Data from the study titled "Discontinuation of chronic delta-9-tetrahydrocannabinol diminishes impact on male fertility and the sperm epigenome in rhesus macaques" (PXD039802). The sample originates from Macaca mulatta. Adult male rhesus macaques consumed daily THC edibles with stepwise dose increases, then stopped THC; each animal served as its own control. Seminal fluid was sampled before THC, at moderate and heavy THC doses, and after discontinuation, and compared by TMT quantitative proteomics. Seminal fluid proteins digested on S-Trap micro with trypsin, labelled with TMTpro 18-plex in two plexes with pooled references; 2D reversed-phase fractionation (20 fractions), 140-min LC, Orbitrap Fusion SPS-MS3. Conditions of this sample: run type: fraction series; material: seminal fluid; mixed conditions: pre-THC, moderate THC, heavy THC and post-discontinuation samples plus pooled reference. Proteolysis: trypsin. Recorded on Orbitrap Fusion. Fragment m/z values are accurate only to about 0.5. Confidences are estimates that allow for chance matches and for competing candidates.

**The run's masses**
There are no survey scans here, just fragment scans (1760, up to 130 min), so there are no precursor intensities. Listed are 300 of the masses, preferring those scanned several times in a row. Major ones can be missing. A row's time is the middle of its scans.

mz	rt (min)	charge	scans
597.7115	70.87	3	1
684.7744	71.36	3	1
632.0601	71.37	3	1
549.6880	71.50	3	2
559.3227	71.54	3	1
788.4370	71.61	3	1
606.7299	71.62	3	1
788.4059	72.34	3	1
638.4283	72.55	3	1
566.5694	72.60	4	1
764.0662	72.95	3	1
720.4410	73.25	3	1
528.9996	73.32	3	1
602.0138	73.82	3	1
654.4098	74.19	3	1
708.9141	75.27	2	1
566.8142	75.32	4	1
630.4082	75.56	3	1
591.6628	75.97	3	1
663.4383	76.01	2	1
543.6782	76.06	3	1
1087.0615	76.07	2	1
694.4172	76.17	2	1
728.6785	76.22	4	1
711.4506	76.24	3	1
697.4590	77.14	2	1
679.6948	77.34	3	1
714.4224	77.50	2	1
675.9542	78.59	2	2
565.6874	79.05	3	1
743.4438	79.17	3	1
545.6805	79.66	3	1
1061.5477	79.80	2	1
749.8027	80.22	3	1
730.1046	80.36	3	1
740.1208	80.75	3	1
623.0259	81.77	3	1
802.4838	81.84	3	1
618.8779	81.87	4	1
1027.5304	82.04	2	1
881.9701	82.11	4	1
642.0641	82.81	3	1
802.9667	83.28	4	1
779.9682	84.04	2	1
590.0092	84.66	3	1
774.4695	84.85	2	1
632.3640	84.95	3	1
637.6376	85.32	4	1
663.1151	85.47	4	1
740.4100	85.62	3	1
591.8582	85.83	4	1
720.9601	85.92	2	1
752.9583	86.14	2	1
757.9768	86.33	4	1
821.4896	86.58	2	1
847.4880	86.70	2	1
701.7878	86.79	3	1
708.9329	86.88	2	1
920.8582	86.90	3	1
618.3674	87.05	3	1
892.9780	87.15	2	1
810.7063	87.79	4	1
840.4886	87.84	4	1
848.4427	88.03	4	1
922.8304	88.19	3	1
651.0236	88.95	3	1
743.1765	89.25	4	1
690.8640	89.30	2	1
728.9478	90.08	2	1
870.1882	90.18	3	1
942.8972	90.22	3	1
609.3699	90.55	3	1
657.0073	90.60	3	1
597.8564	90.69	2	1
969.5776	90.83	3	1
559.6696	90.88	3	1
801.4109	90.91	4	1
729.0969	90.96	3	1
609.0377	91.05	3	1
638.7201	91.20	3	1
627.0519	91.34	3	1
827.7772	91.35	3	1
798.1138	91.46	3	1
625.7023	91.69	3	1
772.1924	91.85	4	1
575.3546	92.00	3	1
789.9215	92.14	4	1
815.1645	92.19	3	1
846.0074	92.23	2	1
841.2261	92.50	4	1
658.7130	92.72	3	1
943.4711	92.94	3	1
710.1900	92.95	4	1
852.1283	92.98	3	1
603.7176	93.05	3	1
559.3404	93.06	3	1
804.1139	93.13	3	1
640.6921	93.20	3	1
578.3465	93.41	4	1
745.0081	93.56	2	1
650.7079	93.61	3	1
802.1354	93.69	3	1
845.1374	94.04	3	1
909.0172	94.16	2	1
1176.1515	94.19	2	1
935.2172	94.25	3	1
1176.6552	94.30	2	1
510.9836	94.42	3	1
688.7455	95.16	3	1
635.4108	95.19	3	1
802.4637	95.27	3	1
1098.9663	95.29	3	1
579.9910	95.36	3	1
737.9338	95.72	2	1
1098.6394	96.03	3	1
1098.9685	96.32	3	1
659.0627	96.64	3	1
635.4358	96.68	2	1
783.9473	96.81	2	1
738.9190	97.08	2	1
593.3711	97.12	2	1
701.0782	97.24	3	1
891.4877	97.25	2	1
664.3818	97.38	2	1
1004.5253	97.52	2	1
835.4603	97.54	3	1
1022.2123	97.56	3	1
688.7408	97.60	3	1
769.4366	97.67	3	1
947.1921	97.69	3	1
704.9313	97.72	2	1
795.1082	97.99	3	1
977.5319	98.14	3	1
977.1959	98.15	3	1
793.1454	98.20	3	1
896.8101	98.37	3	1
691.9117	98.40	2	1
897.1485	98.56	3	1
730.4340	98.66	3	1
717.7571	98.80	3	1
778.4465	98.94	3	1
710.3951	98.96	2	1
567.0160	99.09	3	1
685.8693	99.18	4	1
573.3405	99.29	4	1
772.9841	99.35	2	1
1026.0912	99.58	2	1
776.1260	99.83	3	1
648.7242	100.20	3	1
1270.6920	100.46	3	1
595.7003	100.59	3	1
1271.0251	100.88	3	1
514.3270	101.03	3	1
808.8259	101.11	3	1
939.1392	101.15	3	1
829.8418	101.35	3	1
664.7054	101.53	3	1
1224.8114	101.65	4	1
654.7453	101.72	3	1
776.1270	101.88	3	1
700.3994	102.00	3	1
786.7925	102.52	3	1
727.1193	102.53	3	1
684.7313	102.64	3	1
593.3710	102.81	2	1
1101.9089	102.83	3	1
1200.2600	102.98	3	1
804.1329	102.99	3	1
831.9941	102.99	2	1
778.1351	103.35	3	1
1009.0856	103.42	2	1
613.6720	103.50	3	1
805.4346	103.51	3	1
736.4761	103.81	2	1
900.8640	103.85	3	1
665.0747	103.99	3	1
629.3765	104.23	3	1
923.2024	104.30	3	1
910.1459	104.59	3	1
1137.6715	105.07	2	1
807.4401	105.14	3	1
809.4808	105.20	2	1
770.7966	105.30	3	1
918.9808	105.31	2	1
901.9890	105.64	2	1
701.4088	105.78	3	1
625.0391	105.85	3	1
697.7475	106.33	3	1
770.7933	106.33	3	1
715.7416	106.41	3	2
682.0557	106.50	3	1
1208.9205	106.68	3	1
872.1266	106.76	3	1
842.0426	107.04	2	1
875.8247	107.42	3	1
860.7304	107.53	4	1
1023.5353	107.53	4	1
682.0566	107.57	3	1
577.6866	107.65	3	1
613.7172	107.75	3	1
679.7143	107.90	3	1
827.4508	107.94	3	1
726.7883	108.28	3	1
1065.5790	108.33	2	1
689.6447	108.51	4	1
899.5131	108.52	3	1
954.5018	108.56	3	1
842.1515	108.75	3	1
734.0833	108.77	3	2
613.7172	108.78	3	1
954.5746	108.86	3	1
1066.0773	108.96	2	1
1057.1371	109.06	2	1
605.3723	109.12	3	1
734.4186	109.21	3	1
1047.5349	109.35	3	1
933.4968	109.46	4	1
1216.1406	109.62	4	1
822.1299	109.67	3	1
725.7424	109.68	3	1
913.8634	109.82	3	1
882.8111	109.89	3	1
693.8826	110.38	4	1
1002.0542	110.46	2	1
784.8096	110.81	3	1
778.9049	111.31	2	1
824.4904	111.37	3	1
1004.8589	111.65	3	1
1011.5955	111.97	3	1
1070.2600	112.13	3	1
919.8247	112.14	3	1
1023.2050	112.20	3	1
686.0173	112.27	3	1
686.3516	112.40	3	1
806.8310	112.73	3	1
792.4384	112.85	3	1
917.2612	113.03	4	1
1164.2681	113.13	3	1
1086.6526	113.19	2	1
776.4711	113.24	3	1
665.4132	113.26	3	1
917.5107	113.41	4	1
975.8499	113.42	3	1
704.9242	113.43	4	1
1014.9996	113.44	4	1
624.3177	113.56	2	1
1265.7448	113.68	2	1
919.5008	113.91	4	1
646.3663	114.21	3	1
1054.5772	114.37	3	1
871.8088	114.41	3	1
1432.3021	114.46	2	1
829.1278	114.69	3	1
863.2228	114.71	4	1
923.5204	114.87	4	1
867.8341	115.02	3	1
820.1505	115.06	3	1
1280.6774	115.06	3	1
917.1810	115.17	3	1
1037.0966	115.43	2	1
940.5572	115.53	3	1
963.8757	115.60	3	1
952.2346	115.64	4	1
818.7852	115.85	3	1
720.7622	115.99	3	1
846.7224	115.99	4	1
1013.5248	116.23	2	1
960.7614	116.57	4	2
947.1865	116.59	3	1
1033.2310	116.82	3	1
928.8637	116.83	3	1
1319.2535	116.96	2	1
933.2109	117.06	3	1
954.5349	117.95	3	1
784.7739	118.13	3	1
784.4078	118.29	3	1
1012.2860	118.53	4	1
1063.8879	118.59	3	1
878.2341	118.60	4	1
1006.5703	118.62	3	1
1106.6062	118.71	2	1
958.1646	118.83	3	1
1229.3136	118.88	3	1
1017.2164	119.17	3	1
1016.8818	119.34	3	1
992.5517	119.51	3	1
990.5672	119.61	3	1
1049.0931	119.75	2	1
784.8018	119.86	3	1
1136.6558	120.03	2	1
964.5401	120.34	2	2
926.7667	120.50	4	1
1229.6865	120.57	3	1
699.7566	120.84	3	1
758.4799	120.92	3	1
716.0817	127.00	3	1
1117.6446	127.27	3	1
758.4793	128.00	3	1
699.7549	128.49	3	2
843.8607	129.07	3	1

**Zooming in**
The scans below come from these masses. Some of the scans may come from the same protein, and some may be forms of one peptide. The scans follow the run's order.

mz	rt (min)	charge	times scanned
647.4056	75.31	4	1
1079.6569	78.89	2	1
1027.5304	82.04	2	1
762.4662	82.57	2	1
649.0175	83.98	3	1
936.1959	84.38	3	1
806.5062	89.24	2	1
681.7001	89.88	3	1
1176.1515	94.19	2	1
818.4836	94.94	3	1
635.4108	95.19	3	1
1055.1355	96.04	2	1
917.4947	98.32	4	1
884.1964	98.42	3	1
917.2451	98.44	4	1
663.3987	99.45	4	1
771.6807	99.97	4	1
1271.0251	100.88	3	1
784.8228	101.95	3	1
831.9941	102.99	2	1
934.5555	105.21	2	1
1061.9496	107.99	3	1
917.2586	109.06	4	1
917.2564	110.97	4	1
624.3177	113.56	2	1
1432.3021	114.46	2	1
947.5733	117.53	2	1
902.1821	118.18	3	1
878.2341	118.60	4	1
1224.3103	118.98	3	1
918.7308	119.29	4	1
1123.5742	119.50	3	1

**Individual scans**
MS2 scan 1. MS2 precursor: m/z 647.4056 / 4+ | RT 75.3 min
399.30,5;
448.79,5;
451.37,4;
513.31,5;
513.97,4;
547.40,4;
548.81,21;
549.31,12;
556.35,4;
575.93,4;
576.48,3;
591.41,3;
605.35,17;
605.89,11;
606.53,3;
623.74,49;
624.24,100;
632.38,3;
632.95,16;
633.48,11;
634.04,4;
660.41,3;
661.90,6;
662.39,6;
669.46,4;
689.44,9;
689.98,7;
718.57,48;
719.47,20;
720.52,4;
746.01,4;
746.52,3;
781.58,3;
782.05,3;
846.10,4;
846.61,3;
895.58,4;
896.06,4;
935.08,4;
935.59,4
Proposed sequence: (tmtpro)-NHLQVEAILNK(tmtpro)PGLK(tmtpro) 99%
Protein: aldose reductase (EGK_14153, A0A8J8XER5)
Annotation:
- y1, 451.37
- y2-17, 547.40
- b7^2, 548.81
- b2, 556.35
- b8^2, 605.35
- b11^3, 623.74
- y6^2, 632.95
- b9^2, 661.90
- b3, 669.46
- y7^2, 689.44
- y4, 718.57
- y4 M+1, 719.47
- y8^2, 746.01
- y9^2, 781.58
- y10^2, 846.10
- y11^2, 895.58
- b11^2, 935.08

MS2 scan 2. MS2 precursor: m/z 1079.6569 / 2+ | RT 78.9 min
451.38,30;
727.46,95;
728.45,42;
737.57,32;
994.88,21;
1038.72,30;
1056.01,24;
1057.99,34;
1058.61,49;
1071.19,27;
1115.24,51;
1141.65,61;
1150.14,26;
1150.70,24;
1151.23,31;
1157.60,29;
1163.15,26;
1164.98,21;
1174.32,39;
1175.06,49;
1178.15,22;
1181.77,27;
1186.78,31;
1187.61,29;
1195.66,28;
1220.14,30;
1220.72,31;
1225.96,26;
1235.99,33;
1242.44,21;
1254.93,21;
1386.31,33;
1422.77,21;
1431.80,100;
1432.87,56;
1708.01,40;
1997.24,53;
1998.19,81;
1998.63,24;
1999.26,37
Proposed sequence: (tmtpro)-K(tmtpro)TYTLTDYLK(tmtpro) 90%
Protein: Dipeptidyl peptidase 4 (DPP4, F6VRB0)
Annotation:
- y1, 451.38
- y3, 727.46
- y3 M+1, 728.45
- b1, 737.57
- y7, 1157.60
- b7, 1431.80
- b7 M+1, 1432.87
- b9, 1708.01

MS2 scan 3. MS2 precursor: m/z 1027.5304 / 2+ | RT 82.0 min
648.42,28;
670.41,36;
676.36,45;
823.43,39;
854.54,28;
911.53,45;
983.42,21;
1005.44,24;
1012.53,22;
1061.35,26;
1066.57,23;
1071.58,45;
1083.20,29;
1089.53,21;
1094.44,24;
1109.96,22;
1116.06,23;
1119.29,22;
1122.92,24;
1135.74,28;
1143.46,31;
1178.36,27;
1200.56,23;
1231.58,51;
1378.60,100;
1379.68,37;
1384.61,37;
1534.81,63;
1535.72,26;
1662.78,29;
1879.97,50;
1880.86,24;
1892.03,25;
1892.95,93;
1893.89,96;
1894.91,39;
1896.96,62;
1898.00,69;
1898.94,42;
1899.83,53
Proposed sequence: (tmtpro)-SQGVFC(cam)C(cam)GPSPLTAIR 99%
Protein: Protein-glutamine gamma-glutamyltransferase 4 (TGM4, A0A5F8AHV0)
Annotation:
- a4, 648.42
- y6, 670.41
- b4, 676.36
- b5, 823.43
- y8, 854.54
- y9, 911.53
- b6, 983.42
- y10, 1071.58
- b7, 1143.46
- b8, 1200.56
- y11, 1231.58
- y12, 1378.60
- y12 M+1, 1379.68
- b10, 1384.61
- y14, 1534.81
- y14 M+1, 1535.72
- y15, 1662.78
- b15, 1879.97
- b15 M+1, 1880.86

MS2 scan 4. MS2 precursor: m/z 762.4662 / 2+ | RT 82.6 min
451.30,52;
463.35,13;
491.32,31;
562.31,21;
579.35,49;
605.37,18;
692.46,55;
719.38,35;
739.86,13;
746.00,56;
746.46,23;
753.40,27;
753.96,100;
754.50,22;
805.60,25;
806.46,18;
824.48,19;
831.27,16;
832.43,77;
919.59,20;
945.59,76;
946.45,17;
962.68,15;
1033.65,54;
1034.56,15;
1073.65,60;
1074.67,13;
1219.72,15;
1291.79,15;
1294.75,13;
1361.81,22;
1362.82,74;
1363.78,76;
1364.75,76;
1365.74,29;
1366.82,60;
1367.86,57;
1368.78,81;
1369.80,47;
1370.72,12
Proposed sequence: (tmtpro)-WNNLLQK(tmtpro) 99%
Protein: Serpin family A member 4 (SERPINA4, A0A5F7ZU91)
Annotation:
- y1, 451.30
- a1, 463.35
- b1, 491.32
- y2-17, 562.31
- y2, 579.35
- b2, 605.37
- y3, 692.46
- b3, 719.38
- prec-18^2, 753.96
- y4, 805.60
- b4, 832.43
- y5, 919.59
- b5, 945.59
- b5 M+1, 946.45
- y6, 1033.65
- y6 M+1, 1034.56
- b6, 1073.65
- b6 M+1, 1074.67

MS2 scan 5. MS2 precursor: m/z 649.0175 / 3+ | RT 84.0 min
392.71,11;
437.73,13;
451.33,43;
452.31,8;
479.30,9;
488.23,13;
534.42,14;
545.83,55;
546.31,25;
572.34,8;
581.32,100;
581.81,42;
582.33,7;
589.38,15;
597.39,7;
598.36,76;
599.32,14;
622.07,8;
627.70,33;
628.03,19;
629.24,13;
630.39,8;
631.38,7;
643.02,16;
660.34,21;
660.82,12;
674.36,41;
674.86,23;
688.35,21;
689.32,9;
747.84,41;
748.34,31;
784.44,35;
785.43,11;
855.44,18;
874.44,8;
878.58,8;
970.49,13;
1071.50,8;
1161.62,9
Proposed sequence: (tmtpro)-FHVWTDAWM(ox)K(tmtpro) 99%
Protein: Protein-glutamine gamma-glutamyltransferase 4 (TGM4, A0A5F8AHV0)
Annotation:
- y3^2, 392.71
- b4^2, 437.73
- y1, 451.33
- b5-18^2, 479.30
- b5^2, 488.23
- b6^2, 545.83
- b7-18^2 or b2-17, 572.34
- b7^2, 581.32
- b2, 589.38
- y2, 598.36
- y2 M+1, 599.32
- prec-18^3, 643.02
- a3, 660.34
- b8^2, 674.36
- b3, 688.35
- b3 M+1, 689.32
- b9^2, 748.34
- y3, 784.44
- y3 M+1, 785.43
- y4, 855.44
- b4, 874.44
- y5, 970.49
- y6, 1071.50
- b7, 1161.62

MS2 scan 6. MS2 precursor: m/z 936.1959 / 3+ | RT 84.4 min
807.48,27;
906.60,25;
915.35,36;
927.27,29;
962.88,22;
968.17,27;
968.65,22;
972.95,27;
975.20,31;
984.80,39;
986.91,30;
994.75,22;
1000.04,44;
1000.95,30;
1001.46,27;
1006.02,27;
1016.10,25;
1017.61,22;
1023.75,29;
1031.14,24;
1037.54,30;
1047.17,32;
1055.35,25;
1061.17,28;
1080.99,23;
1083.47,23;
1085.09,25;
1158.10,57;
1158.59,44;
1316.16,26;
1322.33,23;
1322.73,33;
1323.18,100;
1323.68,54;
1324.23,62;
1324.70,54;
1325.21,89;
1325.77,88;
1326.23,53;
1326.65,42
Proposed sequence: (tmtpro)-WTGSAPILQQYYSTK(tmtpro)QAVR at M+1 60%
Protein: Protein-glutamine gamma-glutamyltransferase 4 (TGM4, A0A5F8AHV0), if the peptide is right
Annotation:
- b5, 807.48
- y14^2, 1000.04
- b7, 1017.61
- y18^2, 1158.10
- b18^2, 1316.16

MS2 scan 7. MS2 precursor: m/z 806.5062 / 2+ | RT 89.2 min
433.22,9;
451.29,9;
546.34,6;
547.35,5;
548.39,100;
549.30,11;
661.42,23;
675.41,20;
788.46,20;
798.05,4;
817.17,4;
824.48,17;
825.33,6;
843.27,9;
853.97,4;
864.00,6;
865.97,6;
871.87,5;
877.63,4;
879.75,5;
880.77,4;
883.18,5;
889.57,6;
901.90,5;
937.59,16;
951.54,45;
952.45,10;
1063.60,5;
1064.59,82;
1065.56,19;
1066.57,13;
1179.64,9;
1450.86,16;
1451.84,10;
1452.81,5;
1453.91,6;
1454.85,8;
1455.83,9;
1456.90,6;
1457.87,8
Proposed sequence: (tmtpro)-QLELYLPK(tmtpro) 99%
Protein: Serpin family A member 5 (SERPINA5, A0A5F8AF89)
Annotation:
- b1, 433.22
- y1, 451.29
- b2, 546.34
- y2, 548.39
- y2 M+1, 549.30
- y3, 661.42
- b3, 675.41
- b4, 788.46
- y4, 824.48
- y4 M+1, 825.33
- y5, 937.59
- b5, 951.54
- b5 M+1, 952.45
- b6, 1064.59
- b6 M+1, 1065.56
- y7, 1179.64

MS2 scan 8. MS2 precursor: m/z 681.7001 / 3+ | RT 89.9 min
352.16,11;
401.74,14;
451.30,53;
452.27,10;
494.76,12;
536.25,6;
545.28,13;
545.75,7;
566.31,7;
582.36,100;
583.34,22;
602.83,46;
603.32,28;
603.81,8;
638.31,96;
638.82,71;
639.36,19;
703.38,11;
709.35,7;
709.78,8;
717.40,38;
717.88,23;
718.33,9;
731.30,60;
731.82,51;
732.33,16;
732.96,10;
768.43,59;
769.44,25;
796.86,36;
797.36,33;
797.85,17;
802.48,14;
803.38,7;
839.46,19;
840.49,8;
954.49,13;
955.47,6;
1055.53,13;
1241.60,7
Proposed sequence: (tmtpro)-NFHVWTDAWMK(tmtpro) 99%
Protein: Protein-glutamine gamma-glutamyltransferase 4 (TGM4, A0A5F8AHV0)
Annotation:
- b3^2, 352.16
- b4^2, 401.74
- y1, 451.30
- y1 M+1, 452.27
- b5^2, 494.76
- b6^2, 545.28
- b2, 566.31
- y2, 582.36
- y2 M+1, 583.34
- b7^2, 602.83
- b8^2, 638.31
- b3, 703.38
- b9^2, 731.30
- y3, 768.43
- y3 M+1, 769.44
- b10^2, 796.86
- b4, 802.48
- b4 M+1, 803.38
- y4, 839.46
- y4 M+1, 840.49
- y5, 954.49
- y5 M+1, 955.47
- y6, 1055.53
- y7, 1241.60

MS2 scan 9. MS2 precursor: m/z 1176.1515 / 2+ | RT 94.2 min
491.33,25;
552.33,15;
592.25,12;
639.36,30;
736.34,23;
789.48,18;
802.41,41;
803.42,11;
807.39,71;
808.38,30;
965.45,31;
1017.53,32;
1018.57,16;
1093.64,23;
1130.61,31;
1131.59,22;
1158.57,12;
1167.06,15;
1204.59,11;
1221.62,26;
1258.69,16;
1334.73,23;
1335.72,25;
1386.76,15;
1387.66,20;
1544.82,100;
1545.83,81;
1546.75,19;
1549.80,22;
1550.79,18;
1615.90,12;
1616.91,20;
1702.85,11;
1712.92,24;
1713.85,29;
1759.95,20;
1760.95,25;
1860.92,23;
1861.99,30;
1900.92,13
Proposed sequence: (tmtpro)-WTGSAPILQQYYSTK(tmtpro) 99%
Protein: Protein-glutamine gamma-glutamyltransferase 4 (TGM4, A0A5F8AHV0)
Annotation:
- b1, 491.33
- y2, 552.33
- b2, 592.25
- y3, 639.36
- b4, 736.34
- b5-18, 789.48
- y4, 802.41
- y4 M+1, 803.42
- b5, 807.39
- b5 M+1, 808.38
- y5, 965.45
- b7, 1017.53
- b7 M+1, 1018.57
- y6, 1093.64
- b8, 1130.61
- b8 M+1, 1131.59
- prec-18^2, 1167.06
- y7-17, 1204.59
- y7, 1221.62
- b9, 1258.69
- y8, 1334.73
- b10, 1386.76
- y10, 1544.82
- y10 M+1, 1545.83
- b11, 1549.80
- b11 M+1, 1550.79
- y11, 1615.90
- y12, 1702.85
- b12, 1712.92
- b12 M+1, 1713.85
- y13, 1759.95
- y13 M+1, 1760.95
- y14, 1860.92
- y14 M+1, 1861.99
- b14, 1900.92

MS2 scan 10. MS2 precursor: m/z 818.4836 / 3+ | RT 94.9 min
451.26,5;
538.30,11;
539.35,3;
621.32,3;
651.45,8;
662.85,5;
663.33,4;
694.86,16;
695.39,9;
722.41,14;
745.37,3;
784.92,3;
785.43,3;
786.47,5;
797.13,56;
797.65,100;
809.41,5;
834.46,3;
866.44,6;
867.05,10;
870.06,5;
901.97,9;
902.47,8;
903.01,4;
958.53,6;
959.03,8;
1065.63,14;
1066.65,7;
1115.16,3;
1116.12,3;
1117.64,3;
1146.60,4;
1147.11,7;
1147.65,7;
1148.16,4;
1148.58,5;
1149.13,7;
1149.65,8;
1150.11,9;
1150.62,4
Proposed sequence: (tmtpro)-LEM(ox)DK(tmtpro)FPFVALSK(tmtpro) 99%
Protein: Alkaline phosphatase (ALPL, A0A1D5R5B1)
Annotation:
- y1, 451.26
- y2, 538.30
- y2 M+1, 539.35
- b5^2, 621.32
- y3, 651.45
- b6^2, 694.86
- y4, 722.41
- b4, 809.41
- b9^2, 866.44
- b10^2, 901.97
- b11^2, 958.53
- y7, 1065.63
- y7 M+1, 1066.65

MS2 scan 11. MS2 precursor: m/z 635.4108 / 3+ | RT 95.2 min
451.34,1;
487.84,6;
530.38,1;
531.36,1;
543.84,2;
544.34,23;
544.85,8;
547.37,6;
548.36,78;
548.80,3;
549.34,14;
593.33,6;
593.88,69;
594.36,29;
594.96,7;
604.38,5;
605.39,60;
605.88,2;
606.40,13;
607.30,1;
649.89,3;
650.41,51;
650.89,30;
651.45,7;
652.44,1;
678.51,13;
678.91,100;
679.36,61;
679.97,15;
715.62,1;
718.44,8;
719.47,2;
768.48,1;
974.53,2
Proposed sequence: (tmtpro)-TLSPTAVLVLGPK(tmtpro) 99%
Protein: BPI fold-containing family B member 1 (BPIFB1, A0A5F8A3R2)
Annotation:
- y1, 451.34
- b7^2, 487.84
- b8^2, 544.34
- y2, 548.36
- b9^2, 593.88
- y3, 605.39
- y10^2, 649.89
- b10^2, 650.89
- b11^2, 678.91
- y4, 718.44
- y4 M+1, 719.47

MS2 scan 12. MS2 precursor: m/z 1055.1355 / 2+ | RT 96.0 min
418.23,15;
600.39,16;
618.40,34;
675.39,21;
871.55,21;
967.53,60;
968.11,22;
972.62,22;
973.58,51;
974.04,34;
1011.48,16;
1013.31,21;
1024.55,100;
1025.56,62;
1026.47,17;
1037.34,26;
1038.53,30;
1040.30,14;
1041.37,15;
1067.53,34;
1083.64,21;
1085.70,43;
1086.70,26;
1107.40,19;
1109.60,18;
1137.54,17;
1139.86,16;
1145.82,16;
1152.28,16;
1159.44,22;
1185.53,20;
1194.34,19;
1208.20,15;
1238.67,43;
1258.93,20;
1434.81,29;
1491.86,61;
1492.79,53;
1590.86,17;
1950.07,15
Proposed sequence: (tmtpro)-LTVGPVTLPSNFQK(tmtpro) 99%
Protein: Post-GPI attachment to proteins 6 (PGAP6, F7CD90)
Annotation:
- b1, 418.23
- b3-18, 600.39
- b3, 618.40
- b4, 675.39
- b6, 871.55
- b7, 972.62
- y6, 1024.55
- y6 M+1, 1025.56
- b8, 1085.70
- b8 M+1, 1086.70
- y7, 1137.54
- y8, 1238.67
- y10, 1434.81
- y11, 1491.86
- y11 M+1, 1492.79
- y12, 1590.86

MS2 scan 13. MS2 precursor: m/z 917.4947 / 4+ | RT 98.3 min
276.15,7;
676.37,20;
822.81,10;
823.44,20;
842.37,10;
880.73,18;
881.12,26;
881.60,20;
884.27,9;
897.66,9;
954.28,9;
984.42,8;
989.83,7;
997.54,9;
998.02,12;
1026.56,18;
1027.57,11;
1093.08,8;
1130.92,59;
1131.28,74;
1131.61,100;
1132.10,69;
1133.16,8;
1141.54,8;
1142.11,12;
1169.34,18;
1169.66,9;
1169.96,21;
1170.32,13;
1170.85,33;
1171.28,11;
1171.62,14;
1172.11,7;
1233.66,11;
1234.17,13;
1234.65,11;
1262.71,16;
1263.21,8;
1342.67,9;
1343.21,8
Proposed sequence: (tmtpro)-SQGVFC(cam)C(cam)GPSPLTAIRK(tmtpro)GDIFIVYDTR at M+1 90%
Protein: Protein-glutamine gamma-glutamyltransferase 4 (TGM4, A0A5F8AHV0)
Annotation:
- y2, 276.15
- b4, 676.37
- y19^3, 822.81
- b5, 823.44
- b19^3, 881.12
- b14^2, 884.27
- y23^3, 997.54
- y8, 1026.56
- y8 M+1, 1027.57
- y16^2, 1093.08
- b25^3, 1131.28
- y9, 1141.54
- y17^2, 1142.11
- y19^2, 1234.17
- b17^2, 1234.65
- y20^2, 1262.71
- b18^2, 1263.21
- y21^2, 1342.67

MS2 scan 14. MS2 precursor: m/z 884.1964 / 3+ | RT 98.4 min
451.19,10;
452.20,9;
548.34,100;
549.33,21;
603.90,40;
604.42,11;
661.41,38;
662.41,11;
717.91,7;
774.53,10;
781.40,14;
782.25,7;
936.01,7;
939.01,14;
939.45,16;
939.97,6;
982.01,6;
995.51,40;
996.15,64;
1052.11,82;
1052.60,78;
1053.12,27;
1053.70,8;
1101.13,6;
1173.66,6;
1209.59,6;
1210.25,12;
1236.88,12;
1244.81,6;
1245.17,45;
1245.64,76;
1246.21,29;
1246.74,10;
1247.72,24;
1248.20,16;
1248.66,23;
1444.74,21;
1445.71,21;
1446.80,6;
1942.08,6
Proposed sequence: (tmtpro)-FSIEGSYQLDK(tmtpro)ILPK(tmtpro) 99%
Protein: Serpin family A member 5 (SERPINA5, A0A5F8AF89)
Annotation:
- y1, 451.19
- y2, 548.34
- y2 M+1, 549.33
- y5^2, 603.90
- y3, 661.41
- y3 M+1, 662.41
- y7^2, 717.91
- y4, 774.53
- b4, 781.40
- y11^2, 936.01
- b11^2, 939.45
- b12^2, 995.51
- b13^2, 1052.11
- b10, 1444.74
- b10 M+1, 1445.71

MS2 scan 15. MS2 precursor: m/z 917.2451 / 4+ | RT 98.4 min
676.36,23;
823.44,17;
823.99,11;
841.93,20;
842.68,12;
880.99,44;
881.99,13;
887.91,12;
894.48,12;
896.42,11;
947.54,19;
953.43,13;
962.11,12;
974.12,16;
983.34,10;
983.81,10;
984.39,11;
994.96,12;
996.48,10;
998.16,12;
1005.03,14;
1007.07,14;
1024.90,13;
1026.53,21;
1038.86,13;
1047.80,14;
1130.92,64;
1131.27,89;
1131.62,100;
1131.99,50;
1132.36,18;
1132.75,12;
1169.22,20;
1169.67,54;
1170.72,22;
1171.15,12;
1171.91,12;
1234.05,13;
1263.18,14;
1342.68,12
Compared with scan 3, the neutral mass is about 1611.91 Da heavier. Recurring here: scan 3's b4, b5 and b6.
Proposed sequence: (tmtpro)-SQGVFC(cam)C(cam)GPSPLTAIRK(tmtpro)GDIFIVYDTR 85%
Protein: Protein-glutamine gamma-glutamyltransferase 4 (TGM4, A0A5F8AHV0)
Annotation:
- b4, 676.36
- b5, 823.44
- b19^3, 880.99
- y7-17, 896.42
- b6, 983.34
- y8, 1026.53
- b25^3, 1131.27
- y19^2, 1234.05
- b18^2, 1263.18
- y21^2, 1342.68

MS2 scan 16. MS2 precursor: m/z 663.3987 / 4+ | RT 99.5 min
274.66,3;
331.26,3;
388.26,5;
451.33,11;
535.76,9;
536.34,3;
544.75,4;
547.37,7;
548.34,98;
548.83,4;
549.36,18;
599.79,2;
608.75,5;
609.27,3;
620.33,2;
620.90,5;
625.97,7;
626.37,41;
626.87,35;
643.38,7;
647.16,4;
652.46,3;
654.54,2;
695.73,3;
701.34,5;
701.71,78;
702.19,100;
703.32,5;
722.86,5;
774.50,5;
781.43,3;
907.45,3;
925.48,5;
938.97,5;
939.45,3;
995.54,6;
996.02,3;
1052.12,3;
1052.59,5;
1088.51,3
Same neutral mass as scan 14, at another charge. The peaks in common include scan 14's b4, b11^2, b12^2, b13^2, y1, y2 and y4.
Proposed sequence: (tmtpro)-FSIEGSYQLDK(tmtpro)ILPK(tmtpro) 99%
Protein: Serpin family A member 5 (SERPINA5, A0A5F8AF89)
Annotation:
- y2^2, 274.66
- y3^2, 331.26
- y1, 451.33
- b7-18^2, 535.76
- b7^2, 544.75
- y2, 548.34
- b8-18^2, 599.79
- b3, 652.46
- b10^2, 722.86
- y4, 774.50
- b4, 781.43
- b6, 925.48
- b11^2, 938.97
- b12^2, 995.54
- b13^2, 1052.12
- b7, 1088.51

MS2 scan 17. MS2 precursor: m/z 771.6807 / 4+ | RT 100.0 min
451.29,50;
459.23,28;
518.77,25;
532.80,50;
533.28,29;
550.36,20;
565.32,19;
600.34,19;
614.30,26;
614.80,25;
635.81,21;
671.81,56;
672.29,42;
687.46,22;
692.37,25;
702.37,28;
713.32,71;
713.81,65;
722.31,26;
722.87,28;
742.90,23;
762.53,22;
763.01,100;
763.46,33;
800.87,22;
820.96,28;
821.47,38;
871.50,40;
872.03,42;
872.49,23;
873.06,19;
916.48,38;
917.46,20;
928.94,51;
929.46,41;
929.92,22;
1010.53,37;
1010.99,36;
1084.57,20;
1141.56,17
Proposed sequence: (tmtpro)-LFHTNFYDTVGTIQLINDHVK(tmtpro) 99%
Protein: Serpin family A member 4 (SERPINA4, A0A5F7ZU91)
Annotation:
- y1, 451.29
- b5^2 or y5^2, 459.23
- b6^2, 532.80
- y2, 550.36
- b2, 565.32
- b7^2, 614.30
- y8^2, 635.81
- b8^2, 671.81
- y3, 687.46
- y9^2, 692.37
- b3, 702.37
- b9^2, 722.31
- y10^2, 742.90
- b11^2, 800.87
- y12^2, 821.47
- y13^2, 871.50
- y5, 916.48
- y14^2, 928.94
- y15^2, 1010.53
- b16^2 or y16^2, 1084.57
- b17^2 or y17^2, 1141.56

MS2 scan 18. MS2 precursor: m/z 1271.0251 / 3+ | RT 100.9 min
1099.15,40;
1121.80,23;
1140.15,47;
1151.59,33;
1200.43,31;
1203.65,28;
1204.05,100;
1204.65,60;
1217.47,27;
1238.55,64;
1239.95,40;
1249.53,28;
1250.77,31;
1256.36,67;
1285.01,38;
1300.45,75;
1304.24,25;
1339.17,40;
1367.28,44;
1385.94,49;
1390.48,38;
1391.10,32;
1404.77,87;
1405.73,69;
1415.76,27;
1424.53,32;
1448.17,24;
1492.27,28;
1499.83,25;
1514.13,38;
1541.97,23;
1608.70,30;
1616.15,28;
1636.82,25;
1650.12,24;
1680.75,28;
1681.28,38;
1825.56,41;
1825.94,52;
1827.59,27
Proposed sequence: (tmtpro)-FSLESLGISSLQTSEHGTVQPGETIQSQIK(tmtpro) at M+1 35%; else (tmtpro)-FSLESLGISSLQ(deam)TSEHGTVQPGETIQSQIK(tmtpro) 15%
The extra dalton could be deamidation or an isotope peak.
Protein: Protein-glutamine gamma-glutamyltransferase 4 (TGM4, A0A5F8AHV0), if the peptide is right
Annotation (top candidate):
- y7, 1121.80
- b8, 1151.59
- b20^2, 1204.05
- b9, 1238.55
- y8, 1250.77
- y10, 1404.77
- y10 M+1, 1405.73
- y28^2, 1636.82
- b29^2, 1680.75

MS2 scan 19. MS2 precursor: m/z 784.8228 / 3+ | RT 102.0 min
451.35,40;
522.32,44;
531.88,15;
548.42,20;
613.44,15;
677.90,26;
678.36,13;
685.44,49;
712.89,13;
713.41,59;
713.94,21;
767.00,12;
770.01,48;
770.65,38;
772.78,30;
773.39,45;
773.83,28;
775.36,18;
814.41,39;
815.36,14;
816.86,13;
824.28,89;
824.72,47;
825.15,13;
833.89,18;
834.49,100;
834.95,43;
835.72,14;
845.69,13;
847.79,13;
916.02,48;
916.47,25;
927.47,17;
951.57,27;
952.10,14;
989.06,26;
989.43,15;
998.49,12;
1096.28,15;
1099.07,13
Proposed sequence: (tmtpro)-K(tmtpro)LLVYEALEYAK(tmtpro) 99%
Protein: Regulator of microtubule dynamics protein 1 (FAM82B, H9EX12)
Annotation:
- y1, 451.35
- y2, 522.32
- b4^2, 531.88
- b5^2, 613.44
- b6^2, 677.90
- y3, 685.44
- b7^2, 713.41
- b8^2, 770.01
- y4, 814.41
- y4 M+1, 815.36
- b9^2, 834.49
- b10^2, 916.02
- y5, 927.47
- b11^2, 951.57
- y6, 998.49

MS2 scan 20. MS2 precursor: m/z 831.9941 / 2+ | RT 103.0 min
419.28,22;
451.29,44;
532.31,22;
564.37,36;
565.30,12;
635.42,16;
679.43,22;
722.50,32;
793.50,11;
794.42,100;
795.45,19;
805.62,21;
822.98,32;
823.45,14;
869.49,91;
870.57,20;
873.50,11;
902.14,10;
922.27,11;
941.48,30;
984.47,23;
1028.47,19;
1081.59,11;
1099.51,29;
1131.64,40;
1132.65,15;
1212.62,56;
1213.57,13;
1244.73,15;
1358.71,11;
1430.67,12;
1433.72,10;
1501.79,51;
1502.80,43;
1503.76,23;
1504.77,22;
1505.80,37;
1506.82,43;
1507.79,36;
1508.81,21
Proposed sequence: (tmtpro)-NIFDFSALK(tmtpro) 99%
Protein: EF-hand calcium-binding domain-containing protein 7 (PGM1, A0A5F7ZI92)
Annotation:
- b1, 419.28
- y1, 451.29
- b2, 532.31
- y2, 564.37
- y2 M+1, 565.30
- y3, 635.42
- b3, 679.43
- y4, 722.50
- b4, 794.42
- b4 M+1, 795.45
- prec-18^2, 822.98
- y5, 869.49
- y5 M+1, 870.57
- b5, 941.48
- y6, 984.47
- b6, 1028.47
- b7-18, 1081.59
- b7, 1099.51
- y7, 1131.64
- y7 M+1, 1132.65
- b8, 1212.62
- b8 M+1, 1213.57
- y8, 1244.73

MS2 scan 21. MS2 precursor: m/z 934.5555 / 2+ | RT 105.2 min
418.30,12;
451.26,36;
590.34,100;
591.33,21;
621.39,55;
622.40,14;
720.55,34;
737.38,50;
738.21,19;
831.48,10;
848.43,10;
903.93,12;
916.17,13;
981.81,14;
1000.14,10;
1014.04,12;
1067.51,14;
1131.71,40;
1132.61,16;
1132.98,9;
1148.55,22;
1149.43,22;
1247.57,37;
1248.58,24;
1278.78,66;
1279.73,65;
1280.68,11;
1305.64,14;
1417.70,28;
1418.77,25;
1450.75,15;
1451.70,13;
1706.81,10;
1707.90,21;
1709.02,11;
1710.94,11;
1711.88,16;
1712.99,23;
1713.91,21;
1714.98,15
Proposed sequence: (tmtpro)-LGDFPWQVGIK(tmtpro) 99%
Protein: Group XIIA secretory phospholipase A2 (CFI, F7HTT9)
Annotation:
- b1, 418.30
- y1, 451.26
- b3, 590.34
- b3 M+1, 591.33
- y3, 621.39
- y3 M+1, 622.40
- y4, 720.55
- b4, 737.38
- b4 M+1, 738.21
- y5-17, 831.48
- y5, 848.43
- y7, 1131.71
- y7 M+1, 1132.61
- b7, 1148.55
- b8, 1247.57
- b8 M+1, 1248.58
- y8, 1278.78
- y8 M+1, 1279.73
- b10, 1417.70
- b10 M+1, 1418.77
- y10, 1450.75
- y10 M+1, 1451.70

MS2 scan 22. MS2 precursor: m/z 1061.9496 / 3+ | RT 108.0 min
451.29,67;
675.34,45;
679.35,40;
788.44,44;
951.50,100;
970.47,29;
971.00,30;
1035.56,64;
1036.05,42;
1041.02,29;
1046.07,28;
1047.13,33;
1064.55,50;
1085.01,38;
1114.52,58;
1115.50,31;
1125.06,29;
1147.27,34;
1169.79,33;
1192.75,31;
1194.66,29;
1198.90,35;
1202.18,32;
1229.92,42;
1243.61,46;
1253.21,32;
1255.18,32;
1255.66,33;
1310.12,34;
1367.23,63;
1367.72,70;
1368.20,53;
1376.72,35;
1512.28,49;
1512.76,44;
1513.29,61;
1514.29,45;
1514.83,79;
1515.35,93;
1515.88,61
Compared with scan 7, the neutral mass is about 1571.83 Da heavier. Recurring here: that scan's b3, b4, b5, b6 and y1.
Proposed sequence: (tmtpro)-QLELYLPK(tmtpro)FSIEGSYQLDK(tmtpro) 99%
Protein: Serpin family A member 5 (SERPINA5, A0A5F8AF89)
Annotation:
- y1, 451.29
- b3, 675.34
- y3, 679.35
- b4, 788.44
- b5, 951.50
- y5, 970.47
- b11^2, 971.00
- b12^2, 1035.56
- b6, 1064.55
- y7, 1114.52
- y7 M+1, 1115.50
- y15^2, 1198.90
- y8, 1243.61
- b16^2, 1253.21
- y16^2, 1255.66
- b17^2, 1310.12
- b18^2, 1367.72
- y18^2, 1376.72

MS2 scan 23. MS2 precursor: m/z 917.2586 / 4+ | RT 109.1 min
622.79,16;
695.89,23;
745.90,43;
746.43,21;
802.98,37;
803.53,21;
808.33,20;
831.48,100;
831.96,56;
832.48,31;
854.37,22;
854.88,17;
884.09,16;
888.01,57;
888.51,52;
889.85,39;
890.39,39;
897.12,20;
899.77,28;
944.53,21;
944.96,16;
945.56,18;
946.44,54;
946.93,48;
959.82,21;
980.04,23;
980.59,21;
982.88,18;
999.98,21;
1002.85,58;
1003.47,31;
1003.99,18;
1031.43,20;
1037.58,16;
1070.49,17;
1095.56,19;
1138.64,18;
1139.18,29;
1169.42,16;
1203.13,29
Proposed sequence: (tmtpro)-ENFLHMSVQSDDALLGNPVNFTVILK(tmtpro)R 90%
Protein: Protein-glutamine gamma-glutamyltransferase 4 (TGM4, A0A5F8AHV0)
Annotation:
- b9^2, 695.89
- y11^2, 802.98
- b4, 808.33
- y12^2, 831.48
- b12^2, 854.37
- y13^2, 888.01
- b13^2, 890.39
- y14^2, 944.53
- b14^2, 946.44
- y15^2, 980.04
- b15^2, 1002.85
- b16^2, 1031.43
- y16^2, 1037.58
- y17^2, 1095.56
- y18^2, 1138.64
- y19^2, 1203.13

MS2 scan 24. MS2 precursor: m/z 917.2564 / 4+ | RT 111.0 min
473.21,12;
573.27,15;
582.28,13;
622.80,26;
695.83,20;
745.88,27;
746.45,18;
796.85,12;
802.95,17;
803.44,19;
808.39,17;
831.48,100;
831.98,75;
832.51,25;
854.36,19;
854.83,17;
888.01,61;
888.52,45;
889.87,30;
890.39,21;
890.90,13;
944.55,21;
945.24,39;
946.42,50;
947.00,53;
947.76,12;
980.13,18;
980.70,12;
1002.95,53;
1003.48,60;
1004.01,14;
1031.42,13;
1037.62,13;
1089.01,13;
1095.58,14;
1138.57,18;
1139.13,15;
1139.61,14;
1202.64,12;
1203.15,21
The same precursor as scan 23, but 2 min later. The peaks in common include scan 23's y12^2, y13^2, y14^2, y15^2, y16^2, y17^2, y18^2 and y19^2.
Proposed sequence: (tmtpro)-ENFLHMSVQSDDALLGNPVNFTVILK(tmtpro)R 99%
Protein: Protein-glutamine gamma-glutamyltransferase 4 (TGM4, A0A5F8AHV0)
Annotation:
- b5^2, 473.21
- b7^2, 582.28
- b9^2, 695.83
- y10^2, 745.88
- b11^2, 796.85
- y11^2, 802.95
- b4, 808.39
- y12^2, 831.48
- b12^2, 854.36
- y13^2, 888.01
- b13^2, 889.87
- y14^2, 944.55
- b14^2, 946.42
- y15^2, 980.13
- b15^2, 1003.48
- b16^2, 1031.42
- y16^2, 1037.62
- b17^2, 1089.01
- y17^2, 1095.58
- y18^2, 1138.57
- y19^2, 1203.15

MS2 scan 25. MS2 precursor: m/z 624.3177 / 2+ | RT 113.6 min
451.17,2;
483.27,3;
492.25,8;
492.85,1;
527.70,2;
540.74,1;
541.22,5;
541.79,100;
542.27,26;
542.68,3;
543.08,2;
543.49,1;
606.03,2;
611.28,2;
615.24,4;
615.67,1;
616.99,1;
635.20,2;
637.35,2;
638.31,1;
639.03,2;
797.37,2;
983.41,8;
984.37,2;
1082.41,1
Proposed sequence: (tmtpro)-FGQC(cam)WVF 85%
Protein: Protein-glutamine gamma-glutamyltransferase 4 (TGM4, A0A5F8AHV0)
Annotation:
- y3, 451.17
- b2-17, 492.25
- prec-18^2, 615.24
- b3, 637.35
- b3 M+1, 638.31
- b4, 797.37
- b5, 983.41
- b5 M+1, 984.37

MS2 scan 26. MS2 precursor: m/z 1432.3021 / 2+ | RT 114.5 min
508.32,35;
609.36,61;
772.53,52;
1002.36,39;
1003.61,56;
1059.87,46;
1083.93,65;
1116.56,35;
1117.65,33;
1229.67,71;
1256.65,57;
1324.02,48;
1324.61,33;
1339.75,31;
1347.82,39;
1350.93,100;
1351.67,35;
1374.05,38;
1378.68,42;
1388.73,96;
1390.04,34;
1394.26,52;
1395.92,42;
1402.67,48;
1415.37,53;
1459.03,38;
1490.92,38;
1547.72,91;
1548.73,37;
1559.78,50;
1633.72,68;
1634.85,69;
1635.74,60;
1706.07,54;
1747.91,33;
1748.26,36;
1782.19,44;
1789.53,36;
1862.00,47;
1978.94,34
Proposed sequence: (tmtpro)-TAALQNVNISGSFELQ(deam)LYTGK(tmtpro) 95%
Protein: Protein-glutamine gamma-glutamyltransferase 4 (TGM4, A0A5F8AHV0)
Annotation:
- y2, 508.32
- y3, 609.36
- y4, 772.53
- b8, 1116.56
- b9, 1229.67
- y8, 1256.65
- y10, 1490.92
- y11, 1547.72
- y11 M+1, 1548.73
- y12, 1634.85
- y12 M+1, 1635.74
- y13, 1747.91
- y14, 1862.00
- b16, 1978.94

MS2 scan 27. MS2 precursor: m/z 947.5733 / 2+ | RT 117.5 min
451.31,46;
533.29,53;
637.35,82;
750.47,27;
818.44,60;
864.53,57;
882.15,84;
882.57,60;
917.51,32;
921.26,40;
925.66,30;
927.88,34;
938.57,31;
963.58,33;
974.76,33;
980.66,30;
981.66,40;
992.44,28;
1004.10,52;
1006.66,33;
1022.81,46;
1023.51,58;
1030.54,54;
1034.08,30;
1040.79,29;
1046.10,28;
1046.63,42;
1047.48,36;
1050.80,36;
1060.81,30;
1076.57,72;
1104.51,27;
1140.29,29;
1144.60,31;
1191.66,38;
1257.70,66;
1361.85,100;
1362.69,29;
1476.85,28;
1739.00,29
Proposed sequence: (tmtpro)-LDGLDLVNIWK(tmtpro) 99%
Protein: Alkaline phosphatase (ALPL, A0A1D5R5B1)
Annotation:
- y1, 451.31
- b2, 533.29
- y2, 637.35
- y3, 750.47
- b5, 818.44
- y4, 864.53
- prec-18^2, 938.57
- y5, 963.58
- b7, 1030.54
- y6, 1076.57
- b8, 1144.60
- y7, 1191.66
- b9, 1257.70
- y9, 1361.85
- y9 M+1, 1362.69
- y10, 1476.85

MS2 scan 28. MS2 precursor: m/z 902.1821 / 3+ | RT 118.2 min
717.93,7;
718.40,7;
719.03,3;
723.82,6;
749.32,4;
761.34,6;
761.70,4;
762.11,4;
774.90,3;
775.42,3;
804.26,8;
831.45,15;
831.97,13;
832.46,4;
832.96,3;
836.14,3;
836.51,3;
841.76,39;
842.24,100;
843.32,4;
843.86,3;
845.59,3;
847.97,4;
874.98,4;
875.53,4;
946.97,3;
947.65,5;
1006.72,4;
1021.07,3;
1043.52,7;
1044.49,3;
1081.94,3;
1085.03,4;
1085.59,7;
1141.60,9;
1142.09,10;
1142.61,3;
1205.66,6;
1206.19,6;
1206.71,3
Proposed sequence: (tmtpro)-K(tmtpro)TAALQNVNISGSFELQLY 90%
Protein: Protein-glutamine gamma-glutamyltransferase 4 (TGM4, A0A5F8AHV0)
Annotation:
- b10^2, 831.45
- y9, 1043.52
- y9 M+1, 1044.49
- b16^2, 1142.09

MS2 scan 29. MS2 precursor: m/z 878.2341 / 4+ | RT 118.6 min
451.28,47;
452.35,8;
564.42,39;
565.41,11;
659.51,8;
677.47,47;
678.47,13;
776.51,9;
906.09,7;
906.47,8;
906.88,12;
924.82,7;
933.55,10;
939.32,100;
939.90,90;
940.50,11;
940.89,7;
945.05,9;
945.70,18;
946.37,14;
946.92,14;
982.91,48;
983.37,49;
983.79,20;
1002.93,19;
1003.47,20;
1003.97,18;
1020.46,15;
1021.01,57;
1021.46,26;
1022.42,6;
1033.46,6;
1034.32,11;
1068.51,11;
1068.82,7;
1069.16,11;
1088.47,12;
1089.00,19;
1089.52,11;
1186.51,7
Against scan 24, this peptide measures about 156.09 Da lighter. Shared peaks include that scan's b14^2, b15^2 and b17^2.
Proposed sequence: (tmtpro)-ENFLHMSVQSDDALLGNPVNFTVILK(tmtpro) 90%
Protein: Protein-glutamine gamma-glutamyltransferase 4 (TGM4, A0A5F8AHV0)
Annotation:
- y1, 451.28
- y1 M+1, 452.35
- y2, 564.42
- y2 M+1, 565.41
- y3-18, 659.51
- y3, 677.47
- y3 M+1, 678.47
- y4, 776.51
- y23^3, 939.32
- b5, 945.70
- b14^2, 946.37
- b15^2, 1003.47
- b17^2, 1089.00
- b19^2, 1186.51

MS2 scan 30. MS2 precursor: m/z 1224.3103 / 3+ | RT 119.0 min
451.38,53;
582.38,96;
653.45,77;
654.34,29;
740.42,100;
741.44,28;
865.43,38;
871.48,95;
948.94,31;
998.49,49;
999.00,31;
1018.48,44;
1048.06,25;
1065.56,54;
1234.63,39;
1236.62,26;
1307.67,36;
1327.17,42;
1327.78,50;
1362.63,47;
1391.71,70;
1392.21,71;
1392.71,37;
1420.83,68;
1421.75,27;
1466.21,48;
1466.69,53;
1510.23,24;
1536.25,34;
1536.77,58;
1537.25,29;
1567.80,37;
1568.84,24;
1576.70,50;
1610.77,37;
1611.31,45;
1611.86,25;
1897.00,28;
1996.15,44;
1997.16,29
Proposed sequence: (tmtpro)-DGFQLSLGNALFTDLVVDVQDTFMSAMK(tmtpro) 99%
Protein: Serpin family A member 5 (SERPINA5, A0A5F8AF89)
Annotation:
- y1, 451.38
- y2, 582.38
- y3, 653.45
- y3 M+1, 654.34
- y4, 740.42
- y4 M+1, 741.44
- b5, 865.43
- y5, 871.48
- b15^2, 948.94
- b16^2, 998.49
- y6, 1018.48
- b17^2, 1048.06
- b7, 1065.56
- y8, 1234.63
- b9, 1236.62
- b10, 1307.67
- b22^2, 1327.17
- y9, 1362.63
- b23-18^2, 1391.71
- b11, 1420.83
- b11 M+1, 1421.75
- b24^2, 1466.69
- b25^2, 1510.23
- b26-18^2, 1536.25
- b12, 1567.80
- b12 M+1, 1568.84
- y11, 1576.70
- b27^2, 1610.77
- b15, 1897.00
- b16, 1996.15
- b16 M+1, 1997.16

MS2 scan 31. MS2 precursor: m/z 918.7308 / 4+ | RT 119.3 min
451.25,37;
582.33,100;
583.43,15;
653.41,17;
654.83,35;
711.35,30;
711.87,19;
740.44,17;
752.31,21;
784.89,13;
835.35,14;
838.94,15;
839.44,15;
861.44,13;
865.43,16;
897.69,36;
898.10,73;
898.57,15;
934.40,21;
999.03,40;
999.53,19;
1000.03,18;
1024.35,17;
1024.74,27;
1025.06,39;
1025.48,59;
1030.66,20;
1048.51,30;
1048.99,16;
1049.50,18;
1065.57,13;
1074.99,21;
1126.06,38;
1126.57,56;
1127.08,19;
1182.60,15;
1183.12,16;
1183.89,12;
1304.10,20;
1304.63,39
Compared with scan 30, the neutral mass is about 0.99 Da heavier. The peaks in common include that scan's b5, b7, y1, y2, y3 and y4.
Proposed sequence: (tmtpro)-DGFQLSLGN(deam)ALFTDLVVDVQDTFMSAMK(tmtpro) 85%
Protein: Serpin family A member 5 (SERPINA5, A0A5F8AF89)
Annotation:
- y1, 451.25
- y2, 582.33
- y2 M+1, 583.43
- y3, 653.41
- b10^2, 654.83
- y4, 740.44
- b4, 752.31
- b5, 865.43
- b6-18, 934.40
- b16^2, 999.03
- b17^2, 1048.99
- b7, 1065.57
- y17^2, 1126.06
- y18^2, 1182.60
- y21^2, 1304.63

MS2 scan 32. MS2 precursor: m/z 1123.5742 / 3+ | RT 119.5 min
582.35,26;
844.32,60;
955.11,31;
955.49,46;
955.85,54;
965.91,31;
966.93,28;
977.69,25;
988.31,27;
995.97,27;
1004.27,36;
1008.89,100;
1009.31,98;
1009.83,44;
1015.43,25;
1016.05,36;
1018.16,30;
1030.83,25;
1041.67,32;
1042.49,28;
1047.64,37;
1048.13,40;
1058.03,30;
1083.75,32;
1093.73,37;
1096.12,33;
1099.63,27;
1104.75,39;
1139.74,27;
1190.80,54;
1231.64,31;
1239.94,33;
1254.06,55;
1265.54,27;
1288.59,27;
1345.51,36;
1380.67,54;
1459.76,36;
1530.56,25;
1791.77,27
Proposed sequence: (tmtpro)-N(deam)QGAC(cam)GSC(cam)WTFSTTGALESAIAIATGK(tmtpro) 30%; else (tmtpro)-NQGAC(cam)GSC(cam)WTFSTTGALESAIAIATGK(tmtpro) at M+1 15%; else (tmtpro)-NQ(deam)GAC(cam)GSC(cam)WTFSTTGALESAIAIATGK(tmtpro) 10%
The extra dalton could be deamidation or an isotope peak.
Protein: Pro-cathepsin H (CTSH, F6R7P5), if the peptide is right
Annotation (top candidate):
- y7, 977.69
- y8-18, 1030.83
- b22^2, 1288.59
- b23^2, 1345.51
- b24^2, 1380.67
- b26^2, 1459.76

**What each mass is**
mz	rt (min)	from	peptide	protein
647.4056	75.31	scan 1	(tmtpro)-NHLQVEAILNK(tmtpro)PGLK(tmtpro)	aldose reductase (A0A8J8XER5)
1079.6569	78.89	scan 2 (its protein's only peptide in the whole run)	(tmtpro)-K(tmtpro)TYTLTDYLK(tmtpro)	DPP4 (rests on one peptide)
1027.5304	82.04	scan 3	(tmtpro)-SQGVFC(cam)C(cam)GPSPLTAIR	TGM4
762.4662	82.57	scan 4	(tmtpro)-WNNLLQK(tmtpro)	SERPINA4
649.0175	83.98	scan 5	(tmtpro)-FHVWTDAWM(ox)K(tmtpro)	TGM4
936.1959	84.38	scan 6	(tmtpro)-WTGSAPILQQYYSTK(tmtpro)QAVR at M+1 (uncertain)	TGM4, if the peptide is right
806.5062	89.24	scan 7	(tmtpro)-QLELYLPK(tmtpro)	SERPINA5
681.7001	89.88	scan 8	(tmtpro)-NFHVWTDAWMK(tmtpro)	TGM4
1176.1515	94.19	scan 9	(tmtpro)-WTGSAPILQQYYSTK(tmtpro)	TGM4
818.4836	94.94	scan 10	(tmtpro)-LEM(ox)DK(tmtpro)FPFVALSK(tmtpro)	ALPL
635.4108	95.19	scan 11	(tmtpro)-TLSPTAVLVLGPK(tmtpro)	BPIFB1
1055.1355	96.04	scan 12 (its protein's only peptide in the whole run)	(tmtpro)-LTVGPVTLPSNFQK(tmtpro)	PGAP6 (rests on one peptide)
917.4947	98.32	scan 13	(tmtpro)-SQGVFC(cam)C(cam)GPSPLTAIRK(tmtpro)GDIFIVYDTR at M+1	TGM4
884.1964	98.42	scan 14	(tmtpro)-FSIEGSYQLDK(tmtpro)ILPK(tmtpro)	SERPINA5
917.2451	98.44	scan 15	(tmtpro)-SQGVFC(cam)C(cam)GPSPLTAIRK(tmtpro)GDIFIVYDTR	TGM4
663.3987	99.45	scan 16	(tmtpro)-FSIEGSYQLDK(tmtpro)ILPK(tmtpro)	SERPINA5
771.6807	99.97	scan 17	(tmtpro)-LFHTNFYDTVGTIQLINDHVK(tmtpro)	SERPINA4
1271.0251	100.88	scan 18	(tmtpro)-FSLESLGISSLQTSEHGTVQPGETIQSQIK(tmtpro) at M+1 (only a guess)	TGM4, if the peptide is right
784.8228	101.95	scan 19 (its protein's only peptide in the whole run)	(tmtpro)-K(tmtpro)LLVYEALEYAK(tmtpro)	FAM82B (rests on one peptide)
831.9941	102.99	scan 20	(tmtpro)-NIFDFSALK(tmtpro)	PGM1
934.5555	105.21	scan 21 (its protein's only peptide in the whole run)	(tmtpro)-LGDFPWQVGIK(tmtpro)	CFI (rests on one peptide)
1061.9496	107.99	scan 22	(tmtpro)-QLELYLPK(tmtpro)FSIEGSYQLDK(tmtpro)	SERPINA5
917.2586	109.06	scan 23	(tmtpro)-ENFLHMSVQSDDALLGNPVNFTVILK(tmtpro)R	TGM4
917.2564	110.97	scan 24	(tmtpro)-ENFLHMSVQSDDALLGNPVNFTVILK(tmtpro)R	TGM4
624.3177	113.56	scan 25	(tmtpro)-FGQC(cam)WVF	TGM4
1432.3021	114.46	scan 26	(tmtpro)-TAALQNVNISGSFELQ(deam)LYTGK(tmtpro)	TGM4
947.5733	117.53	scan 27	(tmtpro)-LDGLDLVNIWK(tmtpro)	ALPL
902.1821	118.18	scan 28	(tmtpro)-K(tmtpro)TAALQNVNISGSFELQLY	TGM4
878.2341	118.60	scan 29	(tmtpro)-ENFLHMSVQSDDALLGNPVNFTVILK(tmtpro)	TGM4
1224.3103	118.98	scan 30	(tmtpro)-DGFQLSLGNALFTDLVVDVQDTFMSAMK(tmtpro)	SERPINA5
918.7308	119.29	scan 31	(tmtpro)-DGFQLSLGN(deam)ALFTDLVVDVQDTFMSAMK(tmtpro)	SERPINA5
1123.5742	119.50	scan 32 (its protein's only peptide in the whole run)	(tmtpro)-N(deam)QGAC(cam)GSC(cam)WTFSTTGALESAIAIATGK(tmtpro) (only a guess)	CTSH, if the peptide is right (rests on one peptide)

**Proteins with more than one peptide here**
- Scans 3, 5, 8, 9, 13, 15, 23, 24, 25, 26, 28 and 29: 10 peptides of Protein-glutamine gamma-glutamyltransferase 4 (TGM4, A0A5F8AHV0). These scans cover residues 246-260, 265-271, 325-335, 357-383 and 470-518 of its 684 residues. Scans 6 and 18 may belong here too.
- Scans 4 and 17: 2 peptides of Serpin family A member 4 (SERPINA4, A0A5F7ZU91). These scans cover residues 167-187 and 301-307 of its 427 residues.
- Scans 7, 14, 16, 22, 30 and 31: 4 peptides of Serpin family A member 5 (SERPINA5, A0A5F8AF89). These scans cover residues 226-253 and 401-423 of its 1039 residues.
- Scans 10 and 27: 2 peptides of Alkaline phosphatase (ALPL, A0A1D5R5B1). These scans cover residues 87-99 and 247-257 of its 524 residues.